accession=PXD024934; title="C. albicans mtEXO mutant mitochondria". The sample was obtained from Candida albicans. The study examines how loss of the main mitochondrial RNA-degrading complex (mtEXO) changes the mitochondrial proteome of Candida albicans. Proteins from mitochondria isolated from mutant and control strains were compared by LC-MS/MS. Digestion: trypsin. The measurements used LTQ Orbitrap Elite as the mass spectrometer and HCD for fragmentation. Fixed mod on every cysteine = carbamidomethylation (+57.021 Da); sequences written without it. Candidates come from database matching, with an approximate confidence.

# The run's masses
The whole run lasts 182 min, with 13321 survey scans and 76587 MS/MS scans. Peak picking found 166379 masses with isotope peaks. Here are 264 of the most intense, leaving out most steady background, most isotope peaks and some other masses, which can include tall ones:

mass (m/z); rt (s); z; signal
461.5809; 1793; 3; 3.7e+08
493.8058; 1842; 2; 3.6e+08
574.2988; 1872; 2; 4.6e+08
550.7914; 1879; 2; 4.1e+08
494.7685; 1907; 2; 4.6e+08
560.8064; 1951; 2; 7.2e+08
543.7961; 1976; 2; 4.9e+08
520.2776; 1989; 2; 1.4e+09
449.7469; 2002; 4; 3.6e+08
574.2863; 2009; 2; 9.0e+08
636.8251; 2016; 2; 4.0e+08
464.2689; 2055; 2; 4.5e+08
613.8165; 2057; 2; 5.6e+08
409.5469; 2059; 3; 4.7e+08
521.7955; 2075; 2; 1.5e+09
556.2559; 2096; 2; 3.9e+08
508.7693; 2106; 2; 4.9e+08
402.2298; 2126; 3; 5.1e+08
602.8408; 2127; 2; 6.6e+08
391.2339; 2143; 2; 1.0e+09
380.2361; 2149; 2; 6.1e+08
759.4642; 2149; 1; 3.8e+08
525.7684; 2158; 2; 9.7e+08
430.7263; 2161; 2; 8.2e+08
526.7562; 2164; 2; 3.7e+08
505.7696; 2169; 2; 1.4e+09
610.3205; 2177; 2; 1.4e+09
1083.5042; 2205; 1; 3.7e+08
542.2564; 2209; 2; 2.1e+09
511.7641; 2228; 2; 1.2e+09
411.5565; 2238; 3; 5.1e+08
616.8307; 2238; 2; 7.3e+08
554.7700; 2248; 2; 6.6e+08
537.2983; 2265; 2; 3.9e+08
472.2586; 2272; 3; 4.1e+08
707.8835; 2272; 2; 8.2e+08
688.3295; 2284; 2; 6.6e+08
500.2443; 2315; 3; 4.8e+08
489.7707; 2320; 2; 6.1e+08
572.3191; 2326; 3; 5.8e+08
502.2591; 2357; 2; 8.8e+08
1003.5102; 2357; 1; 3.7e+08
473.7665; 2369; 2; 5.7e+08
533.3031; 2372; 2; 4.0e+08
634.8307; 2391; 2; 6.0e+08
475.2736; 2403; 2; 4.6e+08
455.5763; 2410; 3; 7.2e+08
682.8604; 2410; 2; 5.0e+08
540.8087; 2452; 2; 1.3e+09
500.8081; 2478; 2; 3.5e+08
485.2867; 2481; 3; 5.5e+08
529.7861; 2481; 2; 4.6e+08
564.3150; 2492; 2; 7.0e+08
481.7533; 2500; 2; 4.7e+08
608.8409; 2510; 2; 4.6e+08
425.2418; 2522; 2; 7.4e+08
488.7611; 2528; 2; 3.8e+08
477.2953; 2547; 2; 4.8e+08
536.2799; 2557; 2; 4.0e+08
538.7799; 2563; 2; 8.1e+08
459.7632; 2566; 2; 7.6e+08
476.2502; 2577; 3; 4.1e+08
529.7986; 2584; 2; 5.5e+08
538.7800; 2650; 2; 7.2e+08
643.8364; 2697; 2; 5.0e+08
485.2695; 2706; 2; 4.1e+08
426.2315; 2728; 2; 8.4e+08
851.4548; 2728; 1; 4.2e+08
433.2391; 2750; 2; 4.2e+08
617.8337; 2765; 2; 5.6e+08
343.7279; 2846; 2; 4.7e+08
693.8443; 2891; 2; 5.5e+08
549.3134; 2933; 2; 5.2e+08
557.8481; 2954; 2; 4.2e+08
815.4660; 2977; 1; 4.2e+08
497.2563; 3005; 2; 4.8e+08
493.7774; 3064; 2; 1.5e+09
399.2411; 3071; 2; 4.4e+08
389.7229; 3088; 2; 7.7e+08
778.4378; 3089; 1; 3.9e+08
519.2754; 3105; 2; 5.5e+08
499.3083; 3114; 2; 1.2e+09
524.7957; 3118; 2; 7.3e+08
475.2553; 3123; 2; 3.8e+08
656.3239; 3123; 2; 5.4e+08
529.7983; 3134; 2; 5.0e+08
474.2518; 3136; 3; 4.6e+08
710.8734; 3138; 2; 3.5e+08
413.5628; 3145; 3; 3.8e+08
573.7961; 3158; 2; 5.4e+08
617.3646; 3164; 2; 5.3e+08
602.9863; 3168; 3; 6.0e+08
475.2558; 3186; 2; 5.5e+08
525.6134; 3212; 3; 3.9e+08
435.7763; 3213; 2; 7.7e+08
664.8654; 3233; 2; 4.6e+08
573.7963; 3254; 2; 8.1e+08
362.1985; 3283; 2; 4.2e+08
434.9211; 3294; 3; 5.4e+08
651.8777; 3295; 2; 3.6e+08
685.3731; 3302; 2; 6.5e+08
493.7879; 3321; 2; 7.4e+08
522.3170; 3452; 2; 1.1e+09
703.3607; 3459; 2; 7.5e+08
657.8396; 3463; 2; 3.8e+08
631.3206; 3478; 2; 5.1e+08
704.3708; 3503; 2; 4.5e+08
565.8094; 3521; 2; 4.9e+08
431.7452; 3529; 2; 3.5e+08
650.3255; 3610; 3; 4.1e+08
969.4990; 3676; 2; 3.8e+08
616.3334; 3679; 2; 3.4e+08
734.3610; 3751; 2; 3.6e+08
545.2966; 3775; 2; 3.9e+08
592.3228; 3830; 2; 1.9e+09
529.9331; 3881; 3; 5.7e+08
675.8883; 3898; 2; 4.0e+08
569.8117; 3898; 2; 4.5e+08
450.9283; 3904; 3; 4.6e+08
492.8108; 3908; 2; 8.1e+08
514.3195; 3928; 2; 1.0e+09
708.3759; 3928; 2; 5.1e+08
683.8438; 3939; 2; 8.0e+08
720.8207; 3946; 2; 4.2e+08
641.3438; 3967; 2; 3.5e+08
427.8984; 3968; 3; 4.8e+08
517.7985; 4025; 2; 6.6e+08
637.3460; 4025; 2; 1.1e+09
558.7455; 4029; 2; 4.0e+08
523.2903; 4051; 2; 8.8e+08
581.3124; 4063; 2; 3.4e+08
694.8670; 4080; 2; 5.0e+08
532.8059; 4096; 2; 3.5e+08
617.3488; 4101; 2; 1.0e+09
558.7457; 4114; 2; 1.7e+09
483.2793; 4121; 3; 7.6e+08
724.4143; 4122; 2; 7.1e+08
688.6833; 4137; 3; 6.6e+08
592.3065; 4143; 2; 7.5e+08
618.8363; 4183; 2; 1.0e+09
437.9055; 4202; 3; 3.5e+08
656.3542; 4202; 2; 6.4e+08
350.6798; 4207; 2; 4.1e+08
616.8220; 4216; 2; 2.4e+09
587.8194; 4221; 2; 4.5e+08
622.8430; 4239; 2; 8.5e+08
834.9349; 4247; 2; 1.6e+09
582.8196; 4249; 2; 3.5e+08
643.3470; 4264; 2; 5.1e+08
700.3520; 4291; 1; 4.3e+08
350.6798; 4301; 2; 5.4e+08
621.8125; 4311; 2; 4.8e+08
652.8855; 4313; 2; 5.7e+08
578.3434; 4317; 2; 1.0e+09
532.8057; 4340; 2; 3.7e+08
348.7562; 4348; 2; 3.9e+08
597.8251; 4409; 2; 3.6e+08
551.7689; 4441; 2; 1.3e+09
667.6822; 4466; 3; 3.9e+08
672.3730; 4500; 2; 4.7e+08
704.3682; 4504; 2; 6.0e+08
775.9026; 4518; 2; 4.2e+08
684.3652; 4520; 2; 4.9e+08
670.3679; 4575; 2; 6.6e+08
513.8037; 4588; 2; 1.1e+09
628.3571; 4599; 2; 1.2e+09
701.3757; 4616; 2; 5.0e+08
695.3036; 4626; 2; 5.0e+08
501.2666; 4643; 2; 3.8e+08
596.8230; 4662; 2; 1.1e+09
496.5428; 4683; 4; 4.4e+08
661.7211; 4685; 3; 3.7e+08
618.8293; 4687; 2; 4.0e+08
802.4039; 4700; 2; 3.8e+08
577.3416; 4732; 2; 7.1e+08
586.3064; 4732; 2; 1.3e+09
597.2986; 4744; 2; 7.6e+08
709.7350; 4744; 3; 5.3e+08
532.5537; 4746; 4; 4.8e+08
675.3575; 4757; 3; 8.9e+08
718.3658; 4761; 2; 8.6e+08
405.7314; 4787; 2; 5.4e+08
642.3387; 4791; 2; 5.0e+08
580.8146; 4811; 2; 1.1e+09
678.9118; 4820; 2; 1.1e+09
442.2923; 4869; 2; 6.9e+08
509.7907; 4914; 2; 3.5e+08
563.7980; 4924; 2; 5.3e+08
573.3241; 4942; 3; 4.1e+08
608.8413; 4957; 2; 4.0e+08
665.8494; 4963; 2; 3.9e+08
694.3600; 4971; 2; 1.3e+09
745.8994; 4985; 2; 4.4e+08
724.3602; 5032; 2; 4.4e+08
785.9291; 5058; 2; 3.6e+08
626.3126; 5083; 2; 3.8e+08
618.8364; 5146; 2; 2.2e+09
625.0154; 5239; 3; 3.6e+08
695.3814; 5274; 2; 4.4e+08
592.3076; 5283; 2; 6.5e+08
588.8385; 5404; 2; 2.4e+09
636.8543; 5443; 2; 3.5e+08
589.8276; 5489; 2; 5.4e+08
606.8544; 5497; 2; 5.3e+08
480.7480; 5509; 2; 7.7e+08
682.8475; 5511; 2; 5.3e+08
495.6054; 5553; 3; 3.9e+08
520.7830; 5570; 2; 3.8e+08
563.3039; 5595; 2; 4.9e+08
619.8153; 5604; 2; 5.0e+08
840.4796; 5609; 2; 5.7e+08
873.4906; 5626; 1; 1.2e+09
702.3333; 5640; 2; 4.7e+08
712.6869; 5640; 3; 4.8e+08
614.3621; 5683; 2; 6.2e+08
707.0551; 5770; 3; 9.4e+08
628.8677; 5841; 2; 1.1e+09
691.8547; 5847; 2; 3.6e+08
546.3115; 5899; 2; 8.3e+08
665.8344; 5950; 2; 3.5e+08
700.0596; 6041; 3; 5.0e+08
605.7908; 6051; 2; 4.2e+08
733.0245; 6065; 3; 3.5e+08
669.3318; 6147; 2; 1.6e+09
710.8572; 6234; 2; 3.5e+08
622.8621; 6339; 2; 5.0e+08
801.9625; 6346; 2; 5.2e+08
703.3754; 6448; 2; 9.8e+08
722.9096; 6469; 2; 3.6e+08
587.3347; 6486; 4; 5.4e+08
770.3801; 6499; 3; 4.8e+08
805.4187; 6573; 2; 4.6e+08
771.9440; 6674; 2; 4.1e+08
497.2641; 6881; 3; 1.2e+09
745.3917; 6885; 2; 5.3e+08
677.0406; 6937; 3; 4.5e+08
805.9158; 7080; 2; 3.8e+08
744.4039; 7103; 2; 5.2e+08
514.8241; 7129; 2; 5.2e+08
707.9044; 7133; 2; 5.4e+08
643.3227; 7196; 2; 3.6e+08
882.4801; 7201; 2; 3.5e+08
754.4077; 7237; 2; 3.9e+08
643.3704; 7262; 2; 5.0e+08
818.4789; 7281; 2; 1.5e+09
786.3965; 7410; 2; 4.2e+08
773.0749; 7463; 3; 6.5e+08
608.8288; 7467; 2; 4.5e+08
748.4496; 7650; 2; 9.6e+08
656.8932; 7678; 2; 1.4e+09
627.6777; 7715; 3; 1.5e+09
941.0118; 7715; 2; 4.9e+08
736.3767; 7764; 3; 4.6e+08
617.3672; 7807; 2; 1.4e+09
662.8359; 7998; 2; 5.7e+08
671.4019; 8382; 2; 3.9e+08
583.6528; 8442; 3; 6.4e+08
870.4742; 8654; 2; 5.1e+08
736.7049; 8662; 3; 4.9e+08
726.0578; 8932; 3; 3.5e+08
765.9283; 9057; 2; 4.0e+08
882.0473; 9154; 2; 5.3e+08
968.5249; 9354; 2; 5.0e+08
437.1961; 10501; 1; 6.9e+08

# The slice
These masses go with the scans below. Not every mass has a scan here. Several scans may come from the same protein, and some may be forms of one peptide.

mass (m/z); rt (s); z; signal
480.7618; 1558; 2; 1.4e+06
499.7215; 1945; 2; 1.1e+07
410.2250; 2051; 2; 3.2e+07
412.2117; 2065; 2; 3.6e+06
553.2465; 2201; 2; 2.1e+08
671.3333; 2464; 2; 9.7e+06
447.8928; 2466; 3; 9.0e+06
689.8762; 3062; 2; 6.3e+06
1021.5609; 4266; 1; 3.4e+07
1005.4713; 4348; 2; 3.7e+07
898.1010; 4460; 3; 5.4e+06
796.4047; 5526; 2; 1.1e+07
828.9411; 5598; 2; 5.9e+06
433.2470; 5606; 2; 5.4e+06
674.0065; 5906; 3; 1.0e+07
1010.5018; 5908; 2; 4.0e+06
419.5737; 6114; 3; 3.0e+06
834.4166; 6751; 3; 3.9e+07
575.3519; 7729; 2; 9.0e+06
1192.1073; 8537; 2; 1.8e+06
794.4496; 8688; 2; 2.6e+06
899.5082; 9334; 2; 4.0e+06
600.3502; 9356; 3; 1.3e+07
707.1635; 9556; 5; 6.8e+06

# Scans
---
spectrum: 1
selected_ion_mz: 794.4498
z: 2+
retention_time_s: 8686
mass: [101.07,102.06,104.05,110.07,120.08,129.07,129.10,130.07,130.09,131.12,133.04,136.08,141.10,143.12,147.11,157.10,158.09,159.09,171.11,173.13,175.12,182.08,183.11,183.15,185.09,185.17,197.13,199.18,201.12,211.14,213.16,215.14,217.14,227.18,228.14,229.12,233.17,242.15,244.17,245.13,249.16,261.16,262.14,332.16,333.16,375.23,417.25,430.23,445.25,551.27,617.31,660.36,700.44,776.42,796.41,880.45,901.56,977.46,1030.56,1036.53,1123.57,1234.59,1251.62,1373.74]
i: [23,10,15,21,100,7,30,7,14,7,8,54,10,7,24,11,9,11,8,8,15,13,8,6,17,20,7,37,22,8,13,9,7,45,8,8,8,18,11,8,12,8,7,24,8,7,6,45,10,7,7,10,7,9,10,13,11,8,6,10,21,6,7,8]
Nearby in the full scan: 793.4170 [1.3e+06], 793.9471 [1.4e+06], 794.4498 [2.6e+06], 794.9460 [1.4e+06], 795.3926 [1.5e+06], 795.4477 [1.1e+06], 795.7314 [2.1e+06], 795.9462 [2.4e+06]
ID: SPFILFGSPLVPADK
Confidence: 0.99
Protein: VLRF1 domain-containing protein (CAALFM_C210850CA, Q5A5N1)
Matched peaks: {"imm. F": 120.08, "y1-H2O+": 129.10, "y1-NH3+": 130.09, "y1+": 147.11, "a2+": 157.10, "b2+": 185.09, "y2+": 262.14, "b3+": 332.16, "a4+": 417.25, "y4+": 430.23, "b4+": 445.25, "y10+": 1030.56}

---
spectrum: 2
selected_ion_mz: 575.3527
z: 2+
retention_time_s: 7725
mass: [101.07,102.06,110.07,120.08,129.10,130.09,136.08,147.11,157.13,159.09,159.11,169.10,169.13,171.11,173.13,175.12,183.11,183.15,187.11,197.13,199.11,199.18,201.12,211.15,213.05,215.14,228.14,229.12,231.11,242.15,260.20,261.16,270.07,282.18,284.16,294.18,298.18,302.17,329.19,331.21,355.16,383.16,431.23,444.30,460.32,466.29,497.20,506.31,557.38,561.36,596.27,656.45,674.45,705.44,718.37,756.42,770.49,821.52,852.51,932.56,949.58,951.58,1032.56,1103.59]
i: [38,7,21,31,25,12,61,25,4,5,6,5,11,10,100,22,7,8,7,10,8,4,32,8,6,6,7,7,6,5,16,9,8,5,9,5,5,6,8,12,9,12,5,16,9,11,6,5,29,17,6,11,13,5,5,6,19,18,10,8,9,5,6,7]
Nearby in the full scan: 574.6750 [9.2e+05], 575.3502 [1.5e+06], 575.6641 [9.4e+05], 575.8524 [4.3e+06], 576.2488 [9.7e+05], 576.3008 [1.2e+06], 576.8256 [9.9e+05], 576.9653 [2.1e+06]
ID: SLQFLTSIIK
Confidence: 0.99
Protein: Importin-alpha export receptor (CAALFM_C107690CA, A0A1D8PE78)
Matched peaks: {"imm. Q": 101.07, "imm. F": 120.08, "y1-H2O+": 129.10, "y1-NH3+": 130.09, "y1+": 147.11, "a2+": 173.13, "b2-H2O+": 183.11, "b2+": 201.12, "y2+": 260.20, "internal LTS-H2O": 284.16, "internal LTS": 302.17, "b3+": 329.19, "y4+": 460.32, "y8-H2O++": 466.29, "y5+": 561.36, "y6+": 674.45, "y7+": 821.52, "y8-NH3+": 932.56, "y8+": 949.58}
Apparently also in the isolation window: TPVFAVAGLFK/2 at m/z 575.34, with b2+ 199.11, y2+ 294.18, b3+ 298.18, y7+ 705.44, y8+ 852.51, y9+ 951.58

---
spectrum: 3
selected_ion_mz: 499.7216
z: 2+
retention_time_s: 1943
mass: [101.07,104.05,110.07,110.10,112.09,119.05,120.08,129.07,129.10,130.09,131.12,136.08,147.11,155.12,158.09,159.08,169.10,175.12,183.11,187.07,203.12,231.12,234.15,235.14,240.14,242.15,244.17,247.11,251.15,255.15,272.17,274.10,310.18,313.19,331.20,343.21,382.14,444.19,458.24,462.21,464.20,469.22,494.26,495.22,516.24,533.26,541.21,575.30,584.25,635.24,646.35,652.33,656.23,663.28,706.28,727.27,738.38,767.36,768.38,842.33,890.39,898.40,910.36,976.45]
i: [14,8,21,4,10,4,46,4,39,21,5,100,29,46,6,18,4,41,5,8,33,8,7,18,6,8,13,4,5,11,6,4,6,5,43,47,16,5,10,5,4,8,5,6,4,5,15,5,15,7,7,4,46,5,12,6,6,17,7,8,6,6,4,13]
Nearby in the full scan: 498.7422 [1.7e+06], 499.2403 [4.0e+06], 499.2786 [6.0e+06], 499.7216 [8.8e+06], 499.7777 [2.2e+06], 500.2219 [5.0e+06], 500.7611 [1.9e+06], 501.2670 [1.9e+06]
ID: no peptide assigned

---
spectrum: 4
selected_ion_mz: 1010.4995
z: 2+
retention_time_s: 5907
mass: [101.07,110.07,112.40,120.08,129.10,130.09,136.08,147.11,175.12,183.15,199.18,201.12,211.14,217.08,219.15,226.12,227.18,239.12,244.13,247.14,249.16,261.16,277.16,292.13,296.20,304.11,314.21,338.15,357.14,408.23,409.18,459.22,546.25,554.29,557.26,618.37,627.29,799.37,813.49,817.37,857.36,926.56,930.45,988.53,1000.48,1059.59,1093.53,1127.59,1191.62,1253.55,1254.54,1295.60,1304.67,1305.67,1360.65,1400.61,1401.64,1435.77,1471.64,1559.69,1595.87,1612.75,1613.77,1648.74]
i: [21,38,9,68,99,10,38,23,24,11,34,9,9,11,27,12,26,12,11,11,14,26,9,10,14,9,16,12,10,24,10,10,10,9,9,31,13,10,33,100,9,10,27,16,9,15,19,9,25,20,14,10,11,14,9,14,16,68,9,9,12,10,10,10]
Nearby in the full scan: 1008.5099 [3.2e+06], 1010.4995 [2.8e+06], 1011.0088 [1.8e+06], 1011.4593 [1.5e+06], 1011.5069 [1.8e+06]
ID: LLSMTNFNQDHTPIFNK
Confidence: 0.90
Protein: Importin-alpha export receptor (CAALFM_C107690CA, A0A1D8PE78)
Matched peaks: {"imm. Q": 101.07, "imm. H": 110.07, "imm. F": 120.08, "y1-H2O+": 129.10, "y1-NH3+": 130.09, "y1+": 147.11, "a2+": 199.18, "b2+": 227.18, "y2-NH3+": 244.13, "y2+": 261.16, "b3-H2O+": 296.20, "b3+": 314.21, "y3+": 408.23, "y5+": 618.37, "y11+": 1360.65}

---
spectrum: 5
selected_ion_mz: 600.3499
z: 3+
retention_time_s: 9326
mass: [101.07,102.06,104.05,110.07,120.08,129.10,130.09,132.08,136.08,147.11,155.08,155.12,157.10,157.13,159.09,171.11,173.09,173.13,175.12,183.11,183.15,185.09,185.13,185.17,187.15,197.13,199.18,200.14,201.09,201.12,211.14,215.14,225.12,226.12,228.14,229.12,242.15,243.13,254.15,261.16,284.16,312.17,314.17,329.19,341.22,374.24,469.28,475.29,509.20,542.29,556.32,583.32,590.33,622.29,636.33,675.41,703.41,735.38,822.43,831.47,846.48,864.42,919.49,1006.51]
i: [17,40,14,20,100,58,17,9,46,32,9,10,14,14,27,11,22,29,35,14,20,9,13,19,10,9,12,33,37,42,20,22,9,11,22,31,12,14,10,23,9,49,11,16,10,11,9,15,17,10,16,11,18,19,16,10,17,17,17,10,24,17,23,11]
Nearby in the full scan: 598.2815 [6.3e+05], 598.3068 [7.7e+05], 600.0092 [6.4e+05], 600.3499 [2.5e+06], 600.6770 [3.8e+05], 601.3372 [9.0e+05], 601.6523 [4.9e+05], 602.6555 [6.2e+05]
ID: NLIQPLLSPSVWQFR as its M+1 isotope
Confidence: 0.85
Protein: Importin-alpha export receptor (CAALFM_C107690CA, A0A1D8PE78)
Matched peaks: {"imm. Q": 101.07, "imm. F": 120.08, "imm. W": 159.09, "y1+": 175.12, "a2+": 200.14, "b2+": 228.14, "internal PSV": 284.16, "b3+": 341.22, "b4+": 469.28, "y4+": 636.33, "y6+": 822.43, "y7+": 919.49, "y8+": 1006.51}

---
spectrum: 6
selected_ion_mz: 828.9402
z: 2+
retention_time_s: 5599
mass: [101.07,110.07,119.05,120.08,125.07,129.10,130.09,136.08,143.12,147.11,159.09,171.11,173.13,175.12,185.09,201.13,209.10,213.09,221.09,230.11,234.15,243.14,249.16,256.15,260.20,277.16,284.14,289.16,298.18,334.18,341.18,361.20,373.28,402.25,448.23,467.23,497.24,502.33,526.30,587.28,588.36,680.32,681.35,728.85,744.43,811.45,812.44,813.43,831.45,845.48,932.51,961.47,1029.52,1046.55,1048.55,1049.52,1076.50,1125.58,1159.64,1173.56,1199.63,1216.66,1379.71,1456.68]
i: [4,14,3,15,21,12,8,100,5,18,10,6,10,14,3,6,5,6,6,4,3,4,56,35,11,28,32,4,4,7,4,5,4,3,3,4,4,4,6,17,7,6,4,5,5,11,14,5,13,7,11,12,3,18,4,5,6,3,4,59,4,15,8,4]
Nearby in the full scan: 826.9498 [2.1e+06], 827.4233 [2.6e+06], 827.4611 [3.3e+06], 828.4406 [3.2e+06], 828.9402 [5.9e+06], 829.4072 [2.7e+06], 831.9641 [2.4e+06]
ID: YLYGLNSTNQEILK as its M+1 isotope
Confidence: 0.99
Protein: Importin-alpha export receptor (CAALFM_C107690CA, A0A1D8PE78)
Matched peaks: {"imm. Q": 101.07, "y1-H2O+": 129.10, "y1-NH3+": 130.09, "imm. Y": 136.08, "internal GL-CO": 143.12, "y1+": 147.11, "internal GL": 171.11, "internal YG": 221.09, "internal EI": 243.14, "a2+": 249.16, "y2+": 260.20, "b2+": 277.16, "internal LYG": 334.18, "y3+": 373.28, "b4+": 497.24, "y4+": 502.33, "y12-H2O++": 681.35, "y6+": 744.43, "y7+": 845.48, "y8+": 932.51, "y9-NH3+": 1029.52, "y9+": 1046.55, "y10+": 1159.64, "y11-NH3+": 1199.63, "y11+": 1216.66, "y12+": 1379.71}

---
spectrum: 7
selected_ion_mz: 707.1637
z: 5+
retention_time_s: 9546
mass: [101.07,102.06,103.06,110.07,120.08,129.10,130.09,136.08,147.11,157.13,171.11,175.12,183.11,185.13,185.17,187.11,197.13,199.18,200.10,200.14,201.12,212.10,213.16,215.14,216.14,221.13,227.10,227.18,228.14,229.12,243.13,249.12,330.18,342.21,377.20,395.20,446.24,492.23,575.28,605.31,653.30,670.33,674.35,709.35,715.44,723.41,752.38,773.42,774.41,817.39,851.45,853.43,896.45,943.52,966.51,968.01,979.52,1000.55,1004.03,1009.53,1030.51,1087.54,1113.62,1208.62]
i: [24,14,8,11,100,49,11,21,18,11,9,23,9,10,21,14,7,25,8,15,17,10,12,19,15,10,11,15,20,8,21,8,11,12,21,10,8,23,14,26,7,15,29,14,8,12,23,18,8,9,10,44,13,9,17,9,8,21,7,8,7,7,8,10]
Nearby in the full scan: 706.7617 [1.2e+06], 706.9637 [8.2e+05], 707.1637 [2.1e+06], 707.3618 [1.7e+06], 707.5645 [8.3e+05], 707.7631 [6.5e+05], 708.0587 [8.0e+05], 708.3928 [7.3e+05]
ID: SKNPENFAQVIEIAEHAGKEEELITFLDMAR as its M+2 isotope
Confidence: 0.90
Protein: Clathrin heavy chain (CHC1, A0A1D8PPS9)
Matched peaks: {"imm. Q": 101.07, "imm. E": 102.06, "imm. H": 110.07, "imm. F": 120.08, "y1+": 175.12, "b2+": 216.14, "b3+": 330.18, "internal VIE": 342.21, "y3+": 377.20, "y4+": 492.23, "y5+": 605.31, "b6-NH3+": 653.30, "b6+": 670.33, "y6+": 752.38, "b7+": 817.39, "y7+": 853.43, "y8+": 966.51, "y18++": 1030.51}

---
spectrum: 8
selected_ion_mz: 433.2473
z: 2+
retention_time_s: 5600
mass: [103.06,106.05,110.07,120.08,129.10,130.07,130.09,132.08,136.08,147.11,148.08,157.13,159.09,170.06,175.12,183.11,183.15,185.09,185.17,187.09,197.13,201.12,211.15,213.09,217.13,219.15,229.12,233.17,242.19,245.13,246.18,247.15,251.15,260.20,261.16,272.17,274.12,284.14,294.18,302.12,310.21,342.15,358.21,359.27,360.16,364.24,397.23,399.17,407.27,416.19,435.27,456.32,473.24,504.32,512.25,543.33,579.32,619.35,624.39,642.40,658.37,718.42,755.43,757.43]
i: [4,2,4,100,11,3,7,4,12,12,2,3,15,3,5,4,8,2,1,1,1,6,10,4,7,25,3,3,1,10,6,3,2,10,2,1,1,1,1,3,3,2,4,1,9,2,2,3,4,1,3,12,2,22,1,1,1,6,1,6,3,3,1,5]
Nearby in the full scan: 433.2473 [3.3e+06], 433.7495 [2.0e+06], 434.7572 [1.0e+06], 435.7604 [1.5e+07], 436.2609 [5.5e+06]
ID: FVDPFLK
Confidence: 0.99
Protein: Importin-alpha export receptor (CAALFM_C107690CA, A0A1D8PE78)
Matched peaks: {"imm. F": 120.08, "y1-H2O+": 129.10, "y1-NH3+": 130.09, "y1+": 147.11, "internal DP-CO": 185.09, "internal DP": 213.09, "internal PF-CO": 217.13, "a2+": 219.15, "internal FL-CO": 233.17, "y2-H2O+": 242.19, "internal PF": 245.13, "b2+": 247.15, "y2+": 260.20, "internal FL": 261.16, "internal PFL": 358.21, "internal DPF": 360.16, "y3+": 407.27, "internal DPFL": 473.24, "y4+": 504.32, "y5+": 619.35, "y6+": 718.42}

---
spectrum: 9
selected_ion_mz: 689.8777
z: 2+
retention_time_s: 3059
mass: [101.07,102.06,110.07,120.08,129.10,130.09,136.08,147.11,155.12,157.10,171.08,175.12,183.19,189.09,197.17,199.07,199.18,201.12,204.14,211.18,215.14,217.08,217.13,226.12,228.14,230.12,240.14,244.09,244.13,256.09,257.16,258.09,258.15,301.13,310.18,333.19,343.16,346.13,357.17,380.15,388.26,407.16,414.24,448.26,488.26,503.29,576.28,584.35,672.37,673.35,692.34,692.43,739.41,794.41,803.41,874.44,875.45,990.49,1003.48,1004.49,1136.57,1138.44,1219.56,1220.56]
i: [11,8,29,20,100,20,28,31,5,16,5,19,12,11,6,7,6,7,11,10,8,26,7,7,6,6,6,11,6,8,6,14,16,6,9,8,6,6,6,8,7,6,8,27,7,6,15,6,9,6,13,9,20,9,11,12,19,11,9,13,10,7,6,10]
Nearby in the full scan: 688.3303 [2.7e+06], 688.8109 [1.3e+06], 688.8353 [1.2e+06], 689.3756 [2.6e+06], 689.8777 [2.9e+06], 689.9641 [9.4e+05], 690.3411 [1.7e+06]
ID: KLNEVYQDLQK as its M+1 isotope
Confidence: 0.99
Protein: Clathrin heavy chain (CHC1, A0A1D8PPS9)
Matched peaks: {"imm. Q": 101.07, "imm. E": 102.06, "y1-H2O+": 129.10, "y1-NH3+": 130.09, "imm. Y": 136.08, "y1+": 147.11, "y2-H2O+": 257.16, "y2-NH3+": 258.15, "internal NEV": 343.16, "y3+": 388.26, "internal YQD": 407.16, "y4+": 503.29, "b5+": 584.35, "y6+": 794.41, "b8+": 990.49, "y9+": 1136.57}

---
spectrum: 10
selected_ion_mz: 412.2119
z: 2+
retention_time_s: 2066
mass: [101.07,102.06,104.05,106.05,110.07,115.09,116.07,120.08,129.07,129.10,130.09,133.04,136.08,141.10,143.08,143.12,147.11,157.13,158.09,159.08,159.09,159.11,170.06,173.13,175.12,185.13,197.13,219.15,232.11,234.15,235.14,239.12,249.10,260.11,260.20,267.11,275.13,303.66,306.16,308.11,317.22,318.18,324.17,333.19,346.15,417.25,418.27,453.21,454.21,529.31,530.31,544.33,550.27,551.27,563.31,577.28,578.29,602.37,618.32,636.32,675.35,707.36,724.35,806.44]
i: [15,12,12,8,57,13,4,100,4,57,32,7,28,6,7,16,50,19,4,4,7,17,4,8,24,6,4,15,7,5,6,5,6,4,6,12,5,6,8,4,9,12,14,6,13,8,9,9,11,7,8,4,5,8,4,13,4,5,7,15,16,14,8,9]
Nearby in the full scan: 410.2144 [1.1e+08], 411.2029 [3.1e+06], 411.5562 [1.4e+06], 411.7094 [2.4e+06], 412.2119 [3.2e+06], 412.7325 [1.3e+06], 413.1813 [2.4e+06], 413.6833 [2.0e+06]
ID: VFCVGNK
Confidence: 0.98
Protein: Clathrin heavy chain (CHC1, A0A1D8PPS9)
Matched peaks: {"imm. F": 120.08, "y1-H2O+": 129.10, "y1-NH3+": 130.09, "imm. C(cam)": 133.04, "y1+": 147.11, "a2+": 219.15, "y3+": 318.18, "y4+": 417.25, "y5+": 577.28, "y6+": 724.35}

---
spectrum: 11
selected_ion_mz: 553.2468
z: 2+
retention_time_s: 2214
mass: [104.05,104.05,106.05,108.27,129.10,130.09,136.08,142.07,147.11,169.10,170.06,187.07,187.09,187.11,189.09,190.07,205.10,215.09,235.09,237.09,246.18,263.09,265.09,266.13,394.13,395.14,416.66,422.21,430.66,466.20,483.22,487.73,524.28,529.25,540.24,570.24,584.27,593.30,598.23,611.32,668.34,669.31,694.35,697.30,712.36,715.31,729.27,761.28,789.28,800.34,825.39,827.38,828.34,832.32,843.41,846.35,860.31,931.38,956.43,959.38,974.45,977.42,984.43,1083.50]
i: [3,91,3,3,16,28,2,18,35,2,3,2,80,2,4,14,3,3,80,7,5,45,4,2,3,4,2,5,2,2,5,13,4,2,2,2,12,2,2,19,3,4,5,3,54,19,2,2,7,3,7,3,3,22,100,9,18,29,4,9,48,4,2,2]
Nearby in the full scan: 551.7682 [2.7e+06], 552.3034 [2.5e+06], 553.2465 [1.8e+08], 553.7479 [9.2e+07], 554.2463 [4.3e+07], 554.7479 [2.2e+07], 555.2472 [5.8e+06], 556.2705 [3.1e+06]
ID: unassigned

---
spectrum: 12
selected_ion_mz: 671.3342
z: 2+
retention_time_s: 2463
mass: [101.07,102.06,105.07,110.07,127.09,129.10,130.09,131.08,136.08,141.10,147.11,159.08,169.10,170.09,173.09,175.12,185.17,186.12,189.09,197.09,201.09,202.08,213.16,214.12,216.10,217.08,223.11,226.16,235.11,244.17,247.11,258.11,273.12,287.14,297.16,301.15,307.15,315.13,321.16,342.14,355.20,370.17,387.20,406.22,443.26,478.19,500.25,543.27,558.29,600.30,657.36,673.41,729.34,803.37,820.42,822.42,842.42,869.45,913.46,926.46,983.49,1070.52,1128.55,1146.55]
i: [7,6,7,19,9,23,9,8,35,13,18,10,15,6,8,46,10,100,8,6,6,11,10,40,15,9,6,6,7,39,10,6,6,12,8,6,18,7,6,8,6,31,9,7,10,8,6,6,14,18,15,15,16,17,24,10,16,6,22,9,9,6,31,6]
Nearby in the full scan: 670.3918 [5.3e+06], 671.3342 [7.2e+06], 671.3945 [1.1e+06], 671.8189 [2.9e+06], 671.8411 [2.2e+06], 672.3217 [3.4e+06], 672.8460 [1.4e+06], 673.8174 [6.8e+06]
ID: NVSQAIEGHVCK
Confidence: 0.99
Protein: Clathrin heavy chain (CHC1, A0A1D8PPS9)
Matched peaks: {"imm. Q": 101.07, "imm. E": 102.06, "imm. H": 110.07, "y1-H2O+": 129.10, "y1-NH3+": 130.09, "y1+": 147.11, "a2+": 186.12, "b2-NH3+": 197.09, "b2+": 214.12, "internal SQA": 287.14, "b3+": 301.15, "y2+": 307.15, "y3+": 406.22, "b5+": 500.25, "y4+": 543.27, "y5+": 600.30, "y6+": 729.34, "y7+": 842.42, "y8+": 913.46, "y10+": 1128.55}
Apparently also in the isolation window: ASNSYYVDAQPK/2 at m/z 671.82, with b2+ 159.08, y2+ 244.17, b3+ 273.12, y4+ 443.26, y5+ 558.29, y6+ 657.36, y7+ 820.42, y8+ 983.49, y9+ 1070.52

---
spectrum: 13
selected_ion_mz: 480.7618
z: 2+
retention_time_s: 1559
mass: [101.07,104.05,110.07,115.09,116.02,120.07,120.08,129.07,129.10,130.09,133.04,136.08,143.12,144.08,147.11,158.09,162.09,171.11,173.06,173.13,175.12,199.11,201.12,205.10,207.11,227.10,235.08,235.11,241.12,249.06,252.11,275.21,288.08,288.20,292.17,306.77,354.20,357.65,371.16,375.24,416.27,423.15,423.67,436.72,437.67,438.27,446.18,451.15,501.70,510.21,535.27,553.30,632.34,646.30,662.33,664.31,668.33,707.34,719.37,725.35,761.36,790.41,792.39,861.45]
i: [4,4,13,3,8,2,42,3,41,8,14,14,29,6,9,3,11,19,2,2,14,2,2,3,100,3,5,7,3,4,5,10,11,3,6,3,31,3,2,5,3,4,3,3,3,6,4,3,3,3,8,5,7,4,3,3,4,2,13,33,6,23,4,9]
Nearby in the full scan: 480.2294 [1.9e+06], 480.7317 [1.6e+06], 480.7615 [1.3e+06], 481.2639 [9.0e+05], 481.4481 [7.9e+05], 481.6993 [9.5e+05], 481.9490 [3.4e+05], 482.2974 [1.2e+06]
ID: VAASSEQLR
Confidence: 0.99
Protein: Clathrin heavy chain (CHC1, A0A1D8PPS9)
Matched peaks: {"imm. Q": 101.07, "a2+": 143.12, "y1-NH3+": 158.09, "b2+": 171.11, "y1+": 175.12, "y2+": 288.20, "y3+": 416.27, "y5+": 632.34, "y6+": 719.37, "y7+": 790.41, "y8+": 861.45}
Apparently also in the isolation window: SFGDDYKK/2 at m/z 480.23, with y1+ 147.11, b2+ 235.11, y2+ 275.21, y3+ 438.27, y4+ 553.30, y5+ 668.33, y6+ 725.35

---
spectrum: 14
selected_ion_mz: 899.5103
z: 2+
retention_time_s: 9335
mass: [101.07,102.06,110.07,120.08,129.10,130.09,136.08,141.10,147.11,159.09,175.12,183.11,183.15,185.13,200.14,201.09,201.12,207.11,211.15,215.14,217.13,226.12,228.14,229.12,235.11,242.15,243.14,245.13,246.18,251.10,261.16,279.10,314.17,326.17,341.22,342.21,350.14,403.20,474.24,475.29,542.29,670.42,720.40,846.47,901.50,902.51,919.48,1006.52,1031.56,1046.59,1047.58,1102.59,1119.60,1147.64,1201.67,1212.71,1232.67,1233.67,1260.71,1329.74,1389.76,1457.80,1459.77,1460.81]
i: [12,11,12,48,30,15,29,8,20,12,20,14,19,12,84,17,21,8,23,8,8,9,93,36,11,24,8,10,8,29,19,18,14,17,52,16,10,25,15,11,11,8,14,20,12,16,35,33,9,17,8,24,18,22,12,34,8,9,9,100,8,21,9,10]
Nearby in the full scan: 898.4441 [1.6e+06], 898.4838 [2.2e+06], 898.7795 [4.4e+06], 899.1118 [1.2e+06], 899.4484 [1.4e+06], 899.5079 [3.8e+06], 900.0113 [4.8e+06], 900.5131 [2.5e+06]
ID: NLIQPLLSPSVWQFR
Confidence: 0.99
Protein: Importin-alpha export receptor (CAALFM_C107690CA, A0A1D8PE78)
Matched peaks: {"imm. Q": 101.07, "imm. F": 120.08, "imm. W": 159.09, "y1+": 175.12, "internal LS-H2O": 183.11, "internal PL-CO": 183.15, "a2+": 200.14, "internal LS": 201.12, "internal PL": 211.15, "internal QP": 226.12, "b2+": 228.14, "internal IQ": 242.15, "b3+": 341.22, "y12-H2O++": 720.40, "y7+": 919.48, "y8+": 1006.52, "b10-NH3+": 1046.59, "y9+": 1119.60, "y11+": 1329.74, "y12+": 1457.80}

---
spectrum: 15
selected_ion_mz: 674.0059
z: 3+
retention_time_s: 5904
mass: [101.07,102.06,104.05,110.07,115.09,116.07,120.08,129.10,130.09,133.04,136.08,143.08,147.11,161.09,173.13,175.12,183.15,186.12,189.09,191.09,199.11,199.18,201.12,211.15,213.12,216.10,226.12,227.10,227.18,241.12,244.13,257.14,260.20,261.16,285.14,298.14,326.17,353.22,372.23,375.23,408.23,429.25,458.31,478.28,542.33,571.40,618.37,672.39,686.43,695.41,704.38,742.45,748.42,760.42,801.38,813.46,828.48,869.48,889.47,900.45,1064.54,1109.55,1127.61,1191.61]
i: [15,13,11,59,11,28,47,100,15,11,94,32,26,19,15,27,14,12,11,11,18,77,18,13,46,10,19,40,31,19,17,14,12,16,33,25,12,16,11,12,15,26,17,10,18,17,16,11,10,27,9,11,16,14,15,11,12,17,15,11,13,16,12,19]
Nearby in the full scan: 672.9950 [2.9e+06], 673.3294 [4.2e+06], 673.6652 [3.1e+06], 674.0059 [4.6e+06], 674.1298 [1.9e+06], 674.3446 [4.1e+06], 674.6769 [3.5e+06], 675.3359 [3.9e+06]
Same neutral mass as scan 4, in a different charge state and at about the same time. Shared peaks include that scan's b2+, y1+, y2+, y3+ and y5+.
ID: LLSMTNFNQDHTPIFNK
Confidence: 0.90
Protein: Importin-alpha export receptor (CAALFM_C107690CA, A0A1D8PE78)
Matched peaks: {"imm. Q": 101.07, "imm. M": 104.05, "imm. H": 110.07, "imm. F": 120.08, "y1-H2O+": 129.10, "y1-NH3+": 130.09, "y1+": 147.11, "a2+": 199.18, "b2+": 227.18, "y2-NH3+": 244.13, "y2+": 261.16, "y3+": 408.23, "y5+": 618.37}

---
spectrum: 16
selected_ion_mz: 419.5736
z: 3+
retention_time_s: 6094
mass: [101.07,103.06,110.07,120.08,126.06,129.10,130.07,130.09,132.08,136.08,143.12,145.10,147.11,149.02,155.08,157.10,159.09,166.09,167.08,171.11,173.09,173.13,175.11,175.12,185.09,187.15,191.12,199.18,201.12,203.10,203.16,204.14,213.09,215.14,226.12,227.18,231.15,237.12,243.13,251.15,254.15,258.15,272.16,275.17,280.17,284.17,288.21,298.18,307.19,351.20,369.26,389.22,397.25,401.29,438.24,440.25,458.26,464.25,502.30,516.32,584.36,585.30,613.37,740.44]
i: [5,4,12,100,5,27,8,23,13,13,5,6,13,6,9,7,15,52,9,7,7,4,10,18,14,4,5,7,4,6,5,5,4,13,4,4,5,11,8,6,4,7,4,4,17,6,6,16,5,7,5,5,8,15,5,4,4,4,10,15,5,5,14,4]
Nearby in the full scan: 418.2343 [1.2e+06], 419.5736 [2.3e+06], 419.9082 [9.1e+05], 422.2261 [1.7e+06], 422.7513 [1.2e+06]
ID: TDKLWPDLLR
Confidence: 0.99
Protein: Clathrin heavy chain (CHC1, A0A1D8PPS9)
Matched peaks: {"imm. W": 159.09, "b3++": 173.09, "y1+": 175.12, "y2+": 288.21, "y5++": 307.19, "y3+": 401.29, "b4-H2O+": 440.25, "b4+": 458.26, "y4+": 516.32, "y5+": 613.37}

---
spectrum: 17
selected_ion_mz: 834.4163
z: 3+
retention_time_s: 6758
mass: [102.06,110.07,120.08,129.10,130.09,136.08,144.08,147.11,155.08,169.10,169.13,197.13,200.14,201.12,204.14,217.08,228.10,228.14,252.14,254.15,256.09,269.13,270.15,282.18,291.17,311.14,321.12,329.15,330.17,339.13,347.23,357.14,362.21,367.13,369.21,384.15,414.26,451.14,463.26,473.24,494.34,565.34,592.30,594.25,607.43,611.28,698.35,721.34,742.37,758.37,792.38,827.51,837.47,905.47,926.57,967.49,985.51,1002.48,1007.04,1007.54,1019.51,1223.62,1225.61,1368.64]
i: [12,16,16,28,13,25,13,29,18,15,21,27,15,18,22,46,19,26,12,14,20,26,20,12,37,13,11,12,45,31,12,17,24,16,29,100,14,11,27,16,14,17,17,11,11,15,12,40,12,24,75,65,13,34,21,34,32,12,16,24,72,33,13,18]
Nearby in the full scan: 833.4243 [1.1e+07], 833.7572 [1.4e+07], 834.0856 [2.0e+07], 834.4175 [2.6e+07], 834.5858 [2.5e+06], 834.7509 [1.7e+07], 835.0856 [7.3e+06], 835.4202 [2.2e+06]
ID: not identified
Several fragments fit a peptide of similar m/z: VPATPVFEGSPGNDINLAEETASGK/3 at m/z 834.08, with y1+ 147.11, b2+ 197.13, y2+ 204.14, y3+ 291.17, y4+ 362.21, b4+ 369.21, b6+ 565.34, y6+ 592.30, y8+ 792.38, b10+ 985.51, y10+ 1019.51, b14+ 1368.64

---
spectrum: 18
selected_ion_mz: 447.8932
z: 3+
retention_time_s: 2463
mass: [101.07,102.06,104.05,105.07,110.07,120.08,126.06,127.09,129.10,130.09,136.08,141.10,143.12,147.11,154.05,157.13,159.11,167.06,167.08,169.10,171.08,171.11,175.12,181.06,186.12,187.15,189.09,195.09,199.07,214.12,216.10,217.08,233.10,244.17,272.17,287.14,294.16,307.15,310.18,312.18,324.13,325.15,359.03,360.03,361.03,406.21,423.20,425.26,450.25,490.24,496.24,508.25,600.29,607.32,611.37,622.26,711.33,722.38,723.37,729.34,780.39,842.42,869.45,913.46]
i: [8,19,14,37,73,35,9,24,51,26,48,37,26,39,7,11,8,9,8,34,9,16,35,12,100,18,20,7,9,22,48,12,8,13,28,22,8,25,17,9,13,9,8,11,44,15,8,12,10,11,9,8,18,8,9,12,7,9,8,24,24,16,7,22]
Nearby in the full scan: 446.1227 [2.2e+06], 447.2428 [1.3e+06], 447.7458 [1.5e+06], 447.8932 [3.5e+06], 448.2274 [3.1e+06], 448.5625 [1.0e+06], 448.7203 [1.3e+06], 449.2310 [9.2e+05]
Same neutral mass as scan 12, at another charge and at about the same time. Recurring here: scan 12's b2+, y1+, y2+, y3+, y5+, y6+, y7+ and y8+.
ID: NVSQAIEGHVCK
Confidence: 0.99
Protein: Clathrin heavy chain (CHC1, A0A1D8PPS9)
Matched peaks: {"imm. Q": 101.07, "imm. E": 102.06, "imm. H": 110.07, "y1-H2O+": 129.10, "y1-NH3+": 130.09, "y1+": 147.11, "a2+": 186.12, "b2+": 214.12, "internal SQA": 287.14, "internal GHV": 294.16, "y2+": 307.15, "internal EGH": 324.13, "y3+": 406.21, "internal EGHV": 423.20, "y5+": 600.29, "y6-H2O+": 711.33, "y6+": 729.34, "y7+": 842.42, "y8+": 913.46}

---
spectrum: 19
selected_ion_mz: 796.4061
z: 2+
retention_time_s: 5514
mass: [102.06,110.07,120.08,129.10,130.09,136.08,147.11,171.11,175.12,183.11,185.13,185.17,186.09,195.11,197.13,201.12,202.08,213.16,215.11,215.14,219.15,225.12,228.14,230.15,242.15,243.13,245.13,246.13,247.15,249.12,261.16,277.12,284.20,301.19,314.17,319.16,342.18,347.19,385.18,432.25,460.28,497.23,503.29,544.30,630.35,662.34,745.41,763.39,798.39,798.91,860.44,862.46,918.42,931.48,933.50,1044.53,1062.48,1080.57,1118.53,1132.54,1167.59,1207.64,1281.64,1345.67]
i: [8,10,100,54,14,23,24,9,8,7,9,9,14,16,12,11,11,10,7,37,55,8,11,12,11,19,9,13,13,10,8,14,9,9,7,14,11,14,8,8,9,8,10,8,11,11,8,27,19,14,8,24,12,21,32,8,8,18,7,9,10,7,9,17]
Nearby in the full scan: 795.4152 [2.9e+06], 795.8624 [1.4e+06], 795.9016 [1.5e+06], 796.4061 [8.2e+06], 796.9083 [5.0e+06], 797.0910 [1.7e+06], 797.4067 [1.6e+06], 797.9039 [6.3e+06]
ID: FVGGSNVADLEAIGDK
Confidence: 0.99
Protein: Clathrin heavy chain (CHC1, A0A1D8PPS9)
Matched peaks: {"imm. E": 102.06, "imm. F": 120.08, "y1-H2O+": 129.10, "y1-NH3+": 130.09, "y1+": 147.11, "internal GGS": 202.08, "a2+": 219.15, "internal AIG": 242.15, "b2+": 247.15, "internal LEA": 314.17, "y3+": 319.16, "y4+": 432.25, "y5+": 503.29, "y7+": 745.41, "y8+": 860.44, "y9+": 931.48, "y14+": 1345.67}

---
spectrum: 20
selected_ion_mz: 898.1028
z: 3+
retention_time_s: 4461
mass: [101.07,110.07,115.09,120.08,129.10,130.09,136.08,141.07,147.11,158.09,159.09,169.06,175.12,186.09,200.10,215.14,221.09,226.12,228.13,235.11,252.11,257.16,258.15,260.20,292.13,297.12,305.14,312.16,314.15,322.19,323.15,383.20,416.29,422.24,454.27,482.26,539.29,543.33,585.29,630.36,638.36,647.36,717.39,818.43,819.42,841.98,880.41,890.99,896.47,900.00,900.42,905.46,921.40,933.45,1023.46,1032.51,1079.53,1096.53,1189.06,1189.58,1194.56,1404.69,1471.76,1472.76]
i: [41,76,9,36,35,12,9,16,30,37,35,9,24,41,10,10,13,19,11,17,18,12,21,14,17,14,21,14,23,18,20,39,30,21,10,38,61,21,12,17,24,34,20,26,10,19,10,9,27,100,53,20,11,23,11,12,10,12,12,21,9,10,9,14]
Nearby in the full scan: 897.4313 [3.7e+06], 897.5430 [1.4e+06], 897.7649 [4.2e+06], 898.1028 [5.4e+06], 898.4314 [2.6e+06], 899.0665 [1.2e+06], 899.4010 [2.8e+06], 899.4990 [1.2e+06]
ID: NAQGQGNMHIIEIDHVDGNPQFQK as its M+2 isotope
Confidence: 0.90
Protein: Clathrin heavy chain (CHC1, A0A1D8PPS9)
Matched peaks: {"imm. Q": 101.07, "imm. H": 110.07, "imm. F": 120.08, "y1-H2O+": 129.10, "y1-NH3+": 130.09, "y1+": 147.11, "a2+": 158.09, "b2-NH3+": 169.06, "b2+": 186.09, "y2-H2O+": 257.16, "y2-NH3+": 258.15, "b3-NH3+": 297.12, "b3+": 314.15, "y3+": 422.24, "y10++": 585.29, "y5+": 647.36, "y7+": 818.43, "y8+": 933.45, "y9+": 1032.51, "y19++": 1096.53, "y21++": 1189.06}

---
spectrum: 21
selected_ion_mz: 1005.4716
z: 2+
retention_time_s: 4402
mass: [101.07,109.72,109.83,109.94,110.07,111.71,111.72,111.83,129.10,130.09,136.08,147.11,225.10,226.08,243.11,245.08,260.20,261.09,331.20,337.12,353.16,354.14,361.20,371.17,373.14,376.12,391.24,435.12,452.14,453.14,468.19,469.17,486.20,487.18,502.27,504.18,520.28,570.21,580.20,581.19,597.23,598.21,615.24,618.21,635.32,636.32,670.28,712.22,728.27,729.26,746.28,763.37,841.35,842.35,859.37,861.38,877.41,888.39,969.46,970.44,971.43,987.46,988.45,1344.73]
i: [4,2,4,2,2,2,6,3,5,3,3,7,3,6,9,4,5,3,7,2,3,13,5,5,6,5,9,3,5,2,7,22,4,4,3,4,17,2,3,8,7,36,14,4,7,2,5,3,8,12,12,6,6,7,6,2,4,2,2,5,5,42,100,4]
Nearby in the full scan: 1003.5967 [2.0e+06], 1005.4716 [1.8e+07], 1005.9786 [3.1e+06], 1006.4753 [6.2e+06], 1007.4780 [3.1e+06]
ID: YVNQFLNQSTNHSDWR as its M+1 isotope
Confidence: 0.35
Protein: Importin-alpha export receptor (CAALFM_C107690CA, A0A1D8PE78), if the peptide is right
Matched peaks: {"imm. Q": 101.07, "imm. H": 110.07, "imm. Y": 136.08, "y2+": 361.20}

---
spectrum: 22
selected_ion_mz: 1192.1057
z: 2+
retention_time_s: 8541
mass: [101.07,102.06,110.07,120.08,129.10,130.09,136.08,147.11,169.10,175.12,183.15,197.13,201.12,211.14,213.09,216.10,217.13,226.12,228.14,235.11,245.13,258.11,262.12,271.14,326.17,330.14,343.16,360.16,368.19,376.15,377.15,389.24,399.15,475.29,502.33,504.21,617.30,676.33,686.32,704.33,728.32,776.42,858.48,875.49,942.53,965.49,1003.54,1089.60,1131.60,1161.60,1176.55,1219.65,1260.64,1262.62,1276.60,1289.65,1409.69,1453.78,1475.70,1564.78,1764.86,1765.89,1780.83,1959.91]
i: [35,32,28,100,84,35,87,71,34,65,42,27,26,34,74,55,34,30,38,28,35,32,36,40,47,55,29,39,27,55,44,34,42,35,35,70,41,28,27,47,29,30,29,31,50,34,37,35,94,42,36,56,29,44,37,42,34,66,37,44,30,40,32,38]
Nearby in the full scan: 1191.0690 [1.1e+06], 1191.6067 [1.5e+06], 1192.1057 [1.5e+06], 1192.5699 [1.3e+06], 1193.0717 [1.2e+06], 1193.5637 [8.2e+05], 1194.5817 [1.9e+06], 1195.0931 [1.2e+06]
ID: IPDYQSLFQQESSINEIIEK as its M+2 isotope
Confidence: 0.99
Protein: Importin-alpha export receptor (CAALFM_C107690CA, A0A1D8PE78)
Matched peaks: {"imm. Q": 101.07, "imm. E": 102.06, "imm. F": 120.08, "y1-H2O+": 129.10, "y1-NH3+": 130.09, "imm. Y": 136.08, "y1+": 147.11, "a2+": 183.15, "b2+": 211.14, "b3+": 326.17, "internal PDY": 376.15, "y3+": 389.24, "y4+": 502.33, "internal PDYQ": 504.21, "b5+": 617.30, "b6-H2O+": 686.32, "b6+": 704.33, "y7+": 858.48, "y10+": 1161.60, "y11+": 1289.65, "y13+": 1564.78}

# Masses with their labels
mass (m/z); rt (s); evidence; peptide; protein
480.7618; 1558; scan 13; VAASSEQLR; CHC1
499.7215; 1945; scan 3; unknown; -
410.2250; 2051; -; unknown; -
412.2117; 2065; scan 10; VFCVGNK; CHC1
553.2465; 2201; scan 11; unknown; -
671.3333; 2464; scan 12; NVSQAIEGHVCK; CHC1
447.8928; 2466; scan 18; NVSQAIEGHVCK; CHC1
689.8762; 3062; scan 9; KLNEVYQDLQK as its M+1 isotope; CHC1
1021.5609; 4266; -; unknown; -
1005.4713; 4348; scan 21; YVNQFLNQSTNHSDWR as its M+1 isotope (only a guess); Importin-alpha export receptor (A0A1D8PE78), if the peptide is right
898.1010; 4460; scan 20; NAQGQGNMHIIEIDHVDGNPQFQK as its M+2 isotope; CHC1
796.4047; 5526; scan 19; FVGGSNVADLEAIGDK; CHC1
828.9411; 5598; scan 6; YLYGLNSTNQEILK as its M+1 isotope; Importin-alpha export receptor (A0A1D8PE78)
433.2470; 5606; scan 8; FVDPFLK; Importin-alpha export receptor (A0A1D8PE78)
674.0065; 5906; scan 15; LLSMTNFNQDHTPIFNK; Importin-alpha export receptor (A0A1D8PE78)
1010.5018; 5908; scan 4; LLSMTNFNQDHTPIFNK; Importin-alpha export receptor (A0A1D8PE78)
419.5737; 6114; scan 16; TDKLWPDLLR; CHC1
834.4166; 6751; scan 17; unknown; -
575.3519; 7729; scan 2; SLQFLTSIIK; Importin-alpha export receptor (A0A1D8PE78)
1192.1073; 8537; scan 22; IPDYQSLFQQESSINEIIEK as its M+2 isotope; Importin-alpha export receptor (A0A1D8PE78)
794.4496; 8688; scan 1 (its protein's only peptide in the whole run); SPFILFGSPLVPADK; VLRF1 domain-containing protein (Q5A5N1) (rests on one peptide)
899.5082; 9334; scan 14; NLIQPLLSPSVWQFR; Importin-alpha export receptor (A0A1D8PE78)
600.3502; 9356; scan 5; NLIQPLLSPSVWQFR as its M+1 isotope; Importin-alpha export receptor (A0A1D8PE78)
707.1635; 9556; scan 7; SKNPENFAQVIEIAEHAGKEEELITFLDMAR as its M+2 isotope; CHC1

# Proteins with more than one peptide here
- Scans 2, 4, 5, 6, 8, 14, 15 and 22: 6 peptides of Importin-alpha export receptor (CAALFM_C107690CA, A0A1D8PE78). These scans cover residues 179-185, 318-347, 539-555, 717-731 and 1028-1041 of its 1045 residues. Scan 21 may belong here too.
- Scans 7, 9, 10, 12, 13, 16, 18, 19 and 20: 8 peptides of Clathrin heavy chain (CHC1, A0A1D8PPS9). These scans cover residues 192-203, 218-248, 386-394, 1133-1163, 1191-1206, 1534-1543 and 1613-1623 of its 1660 residues.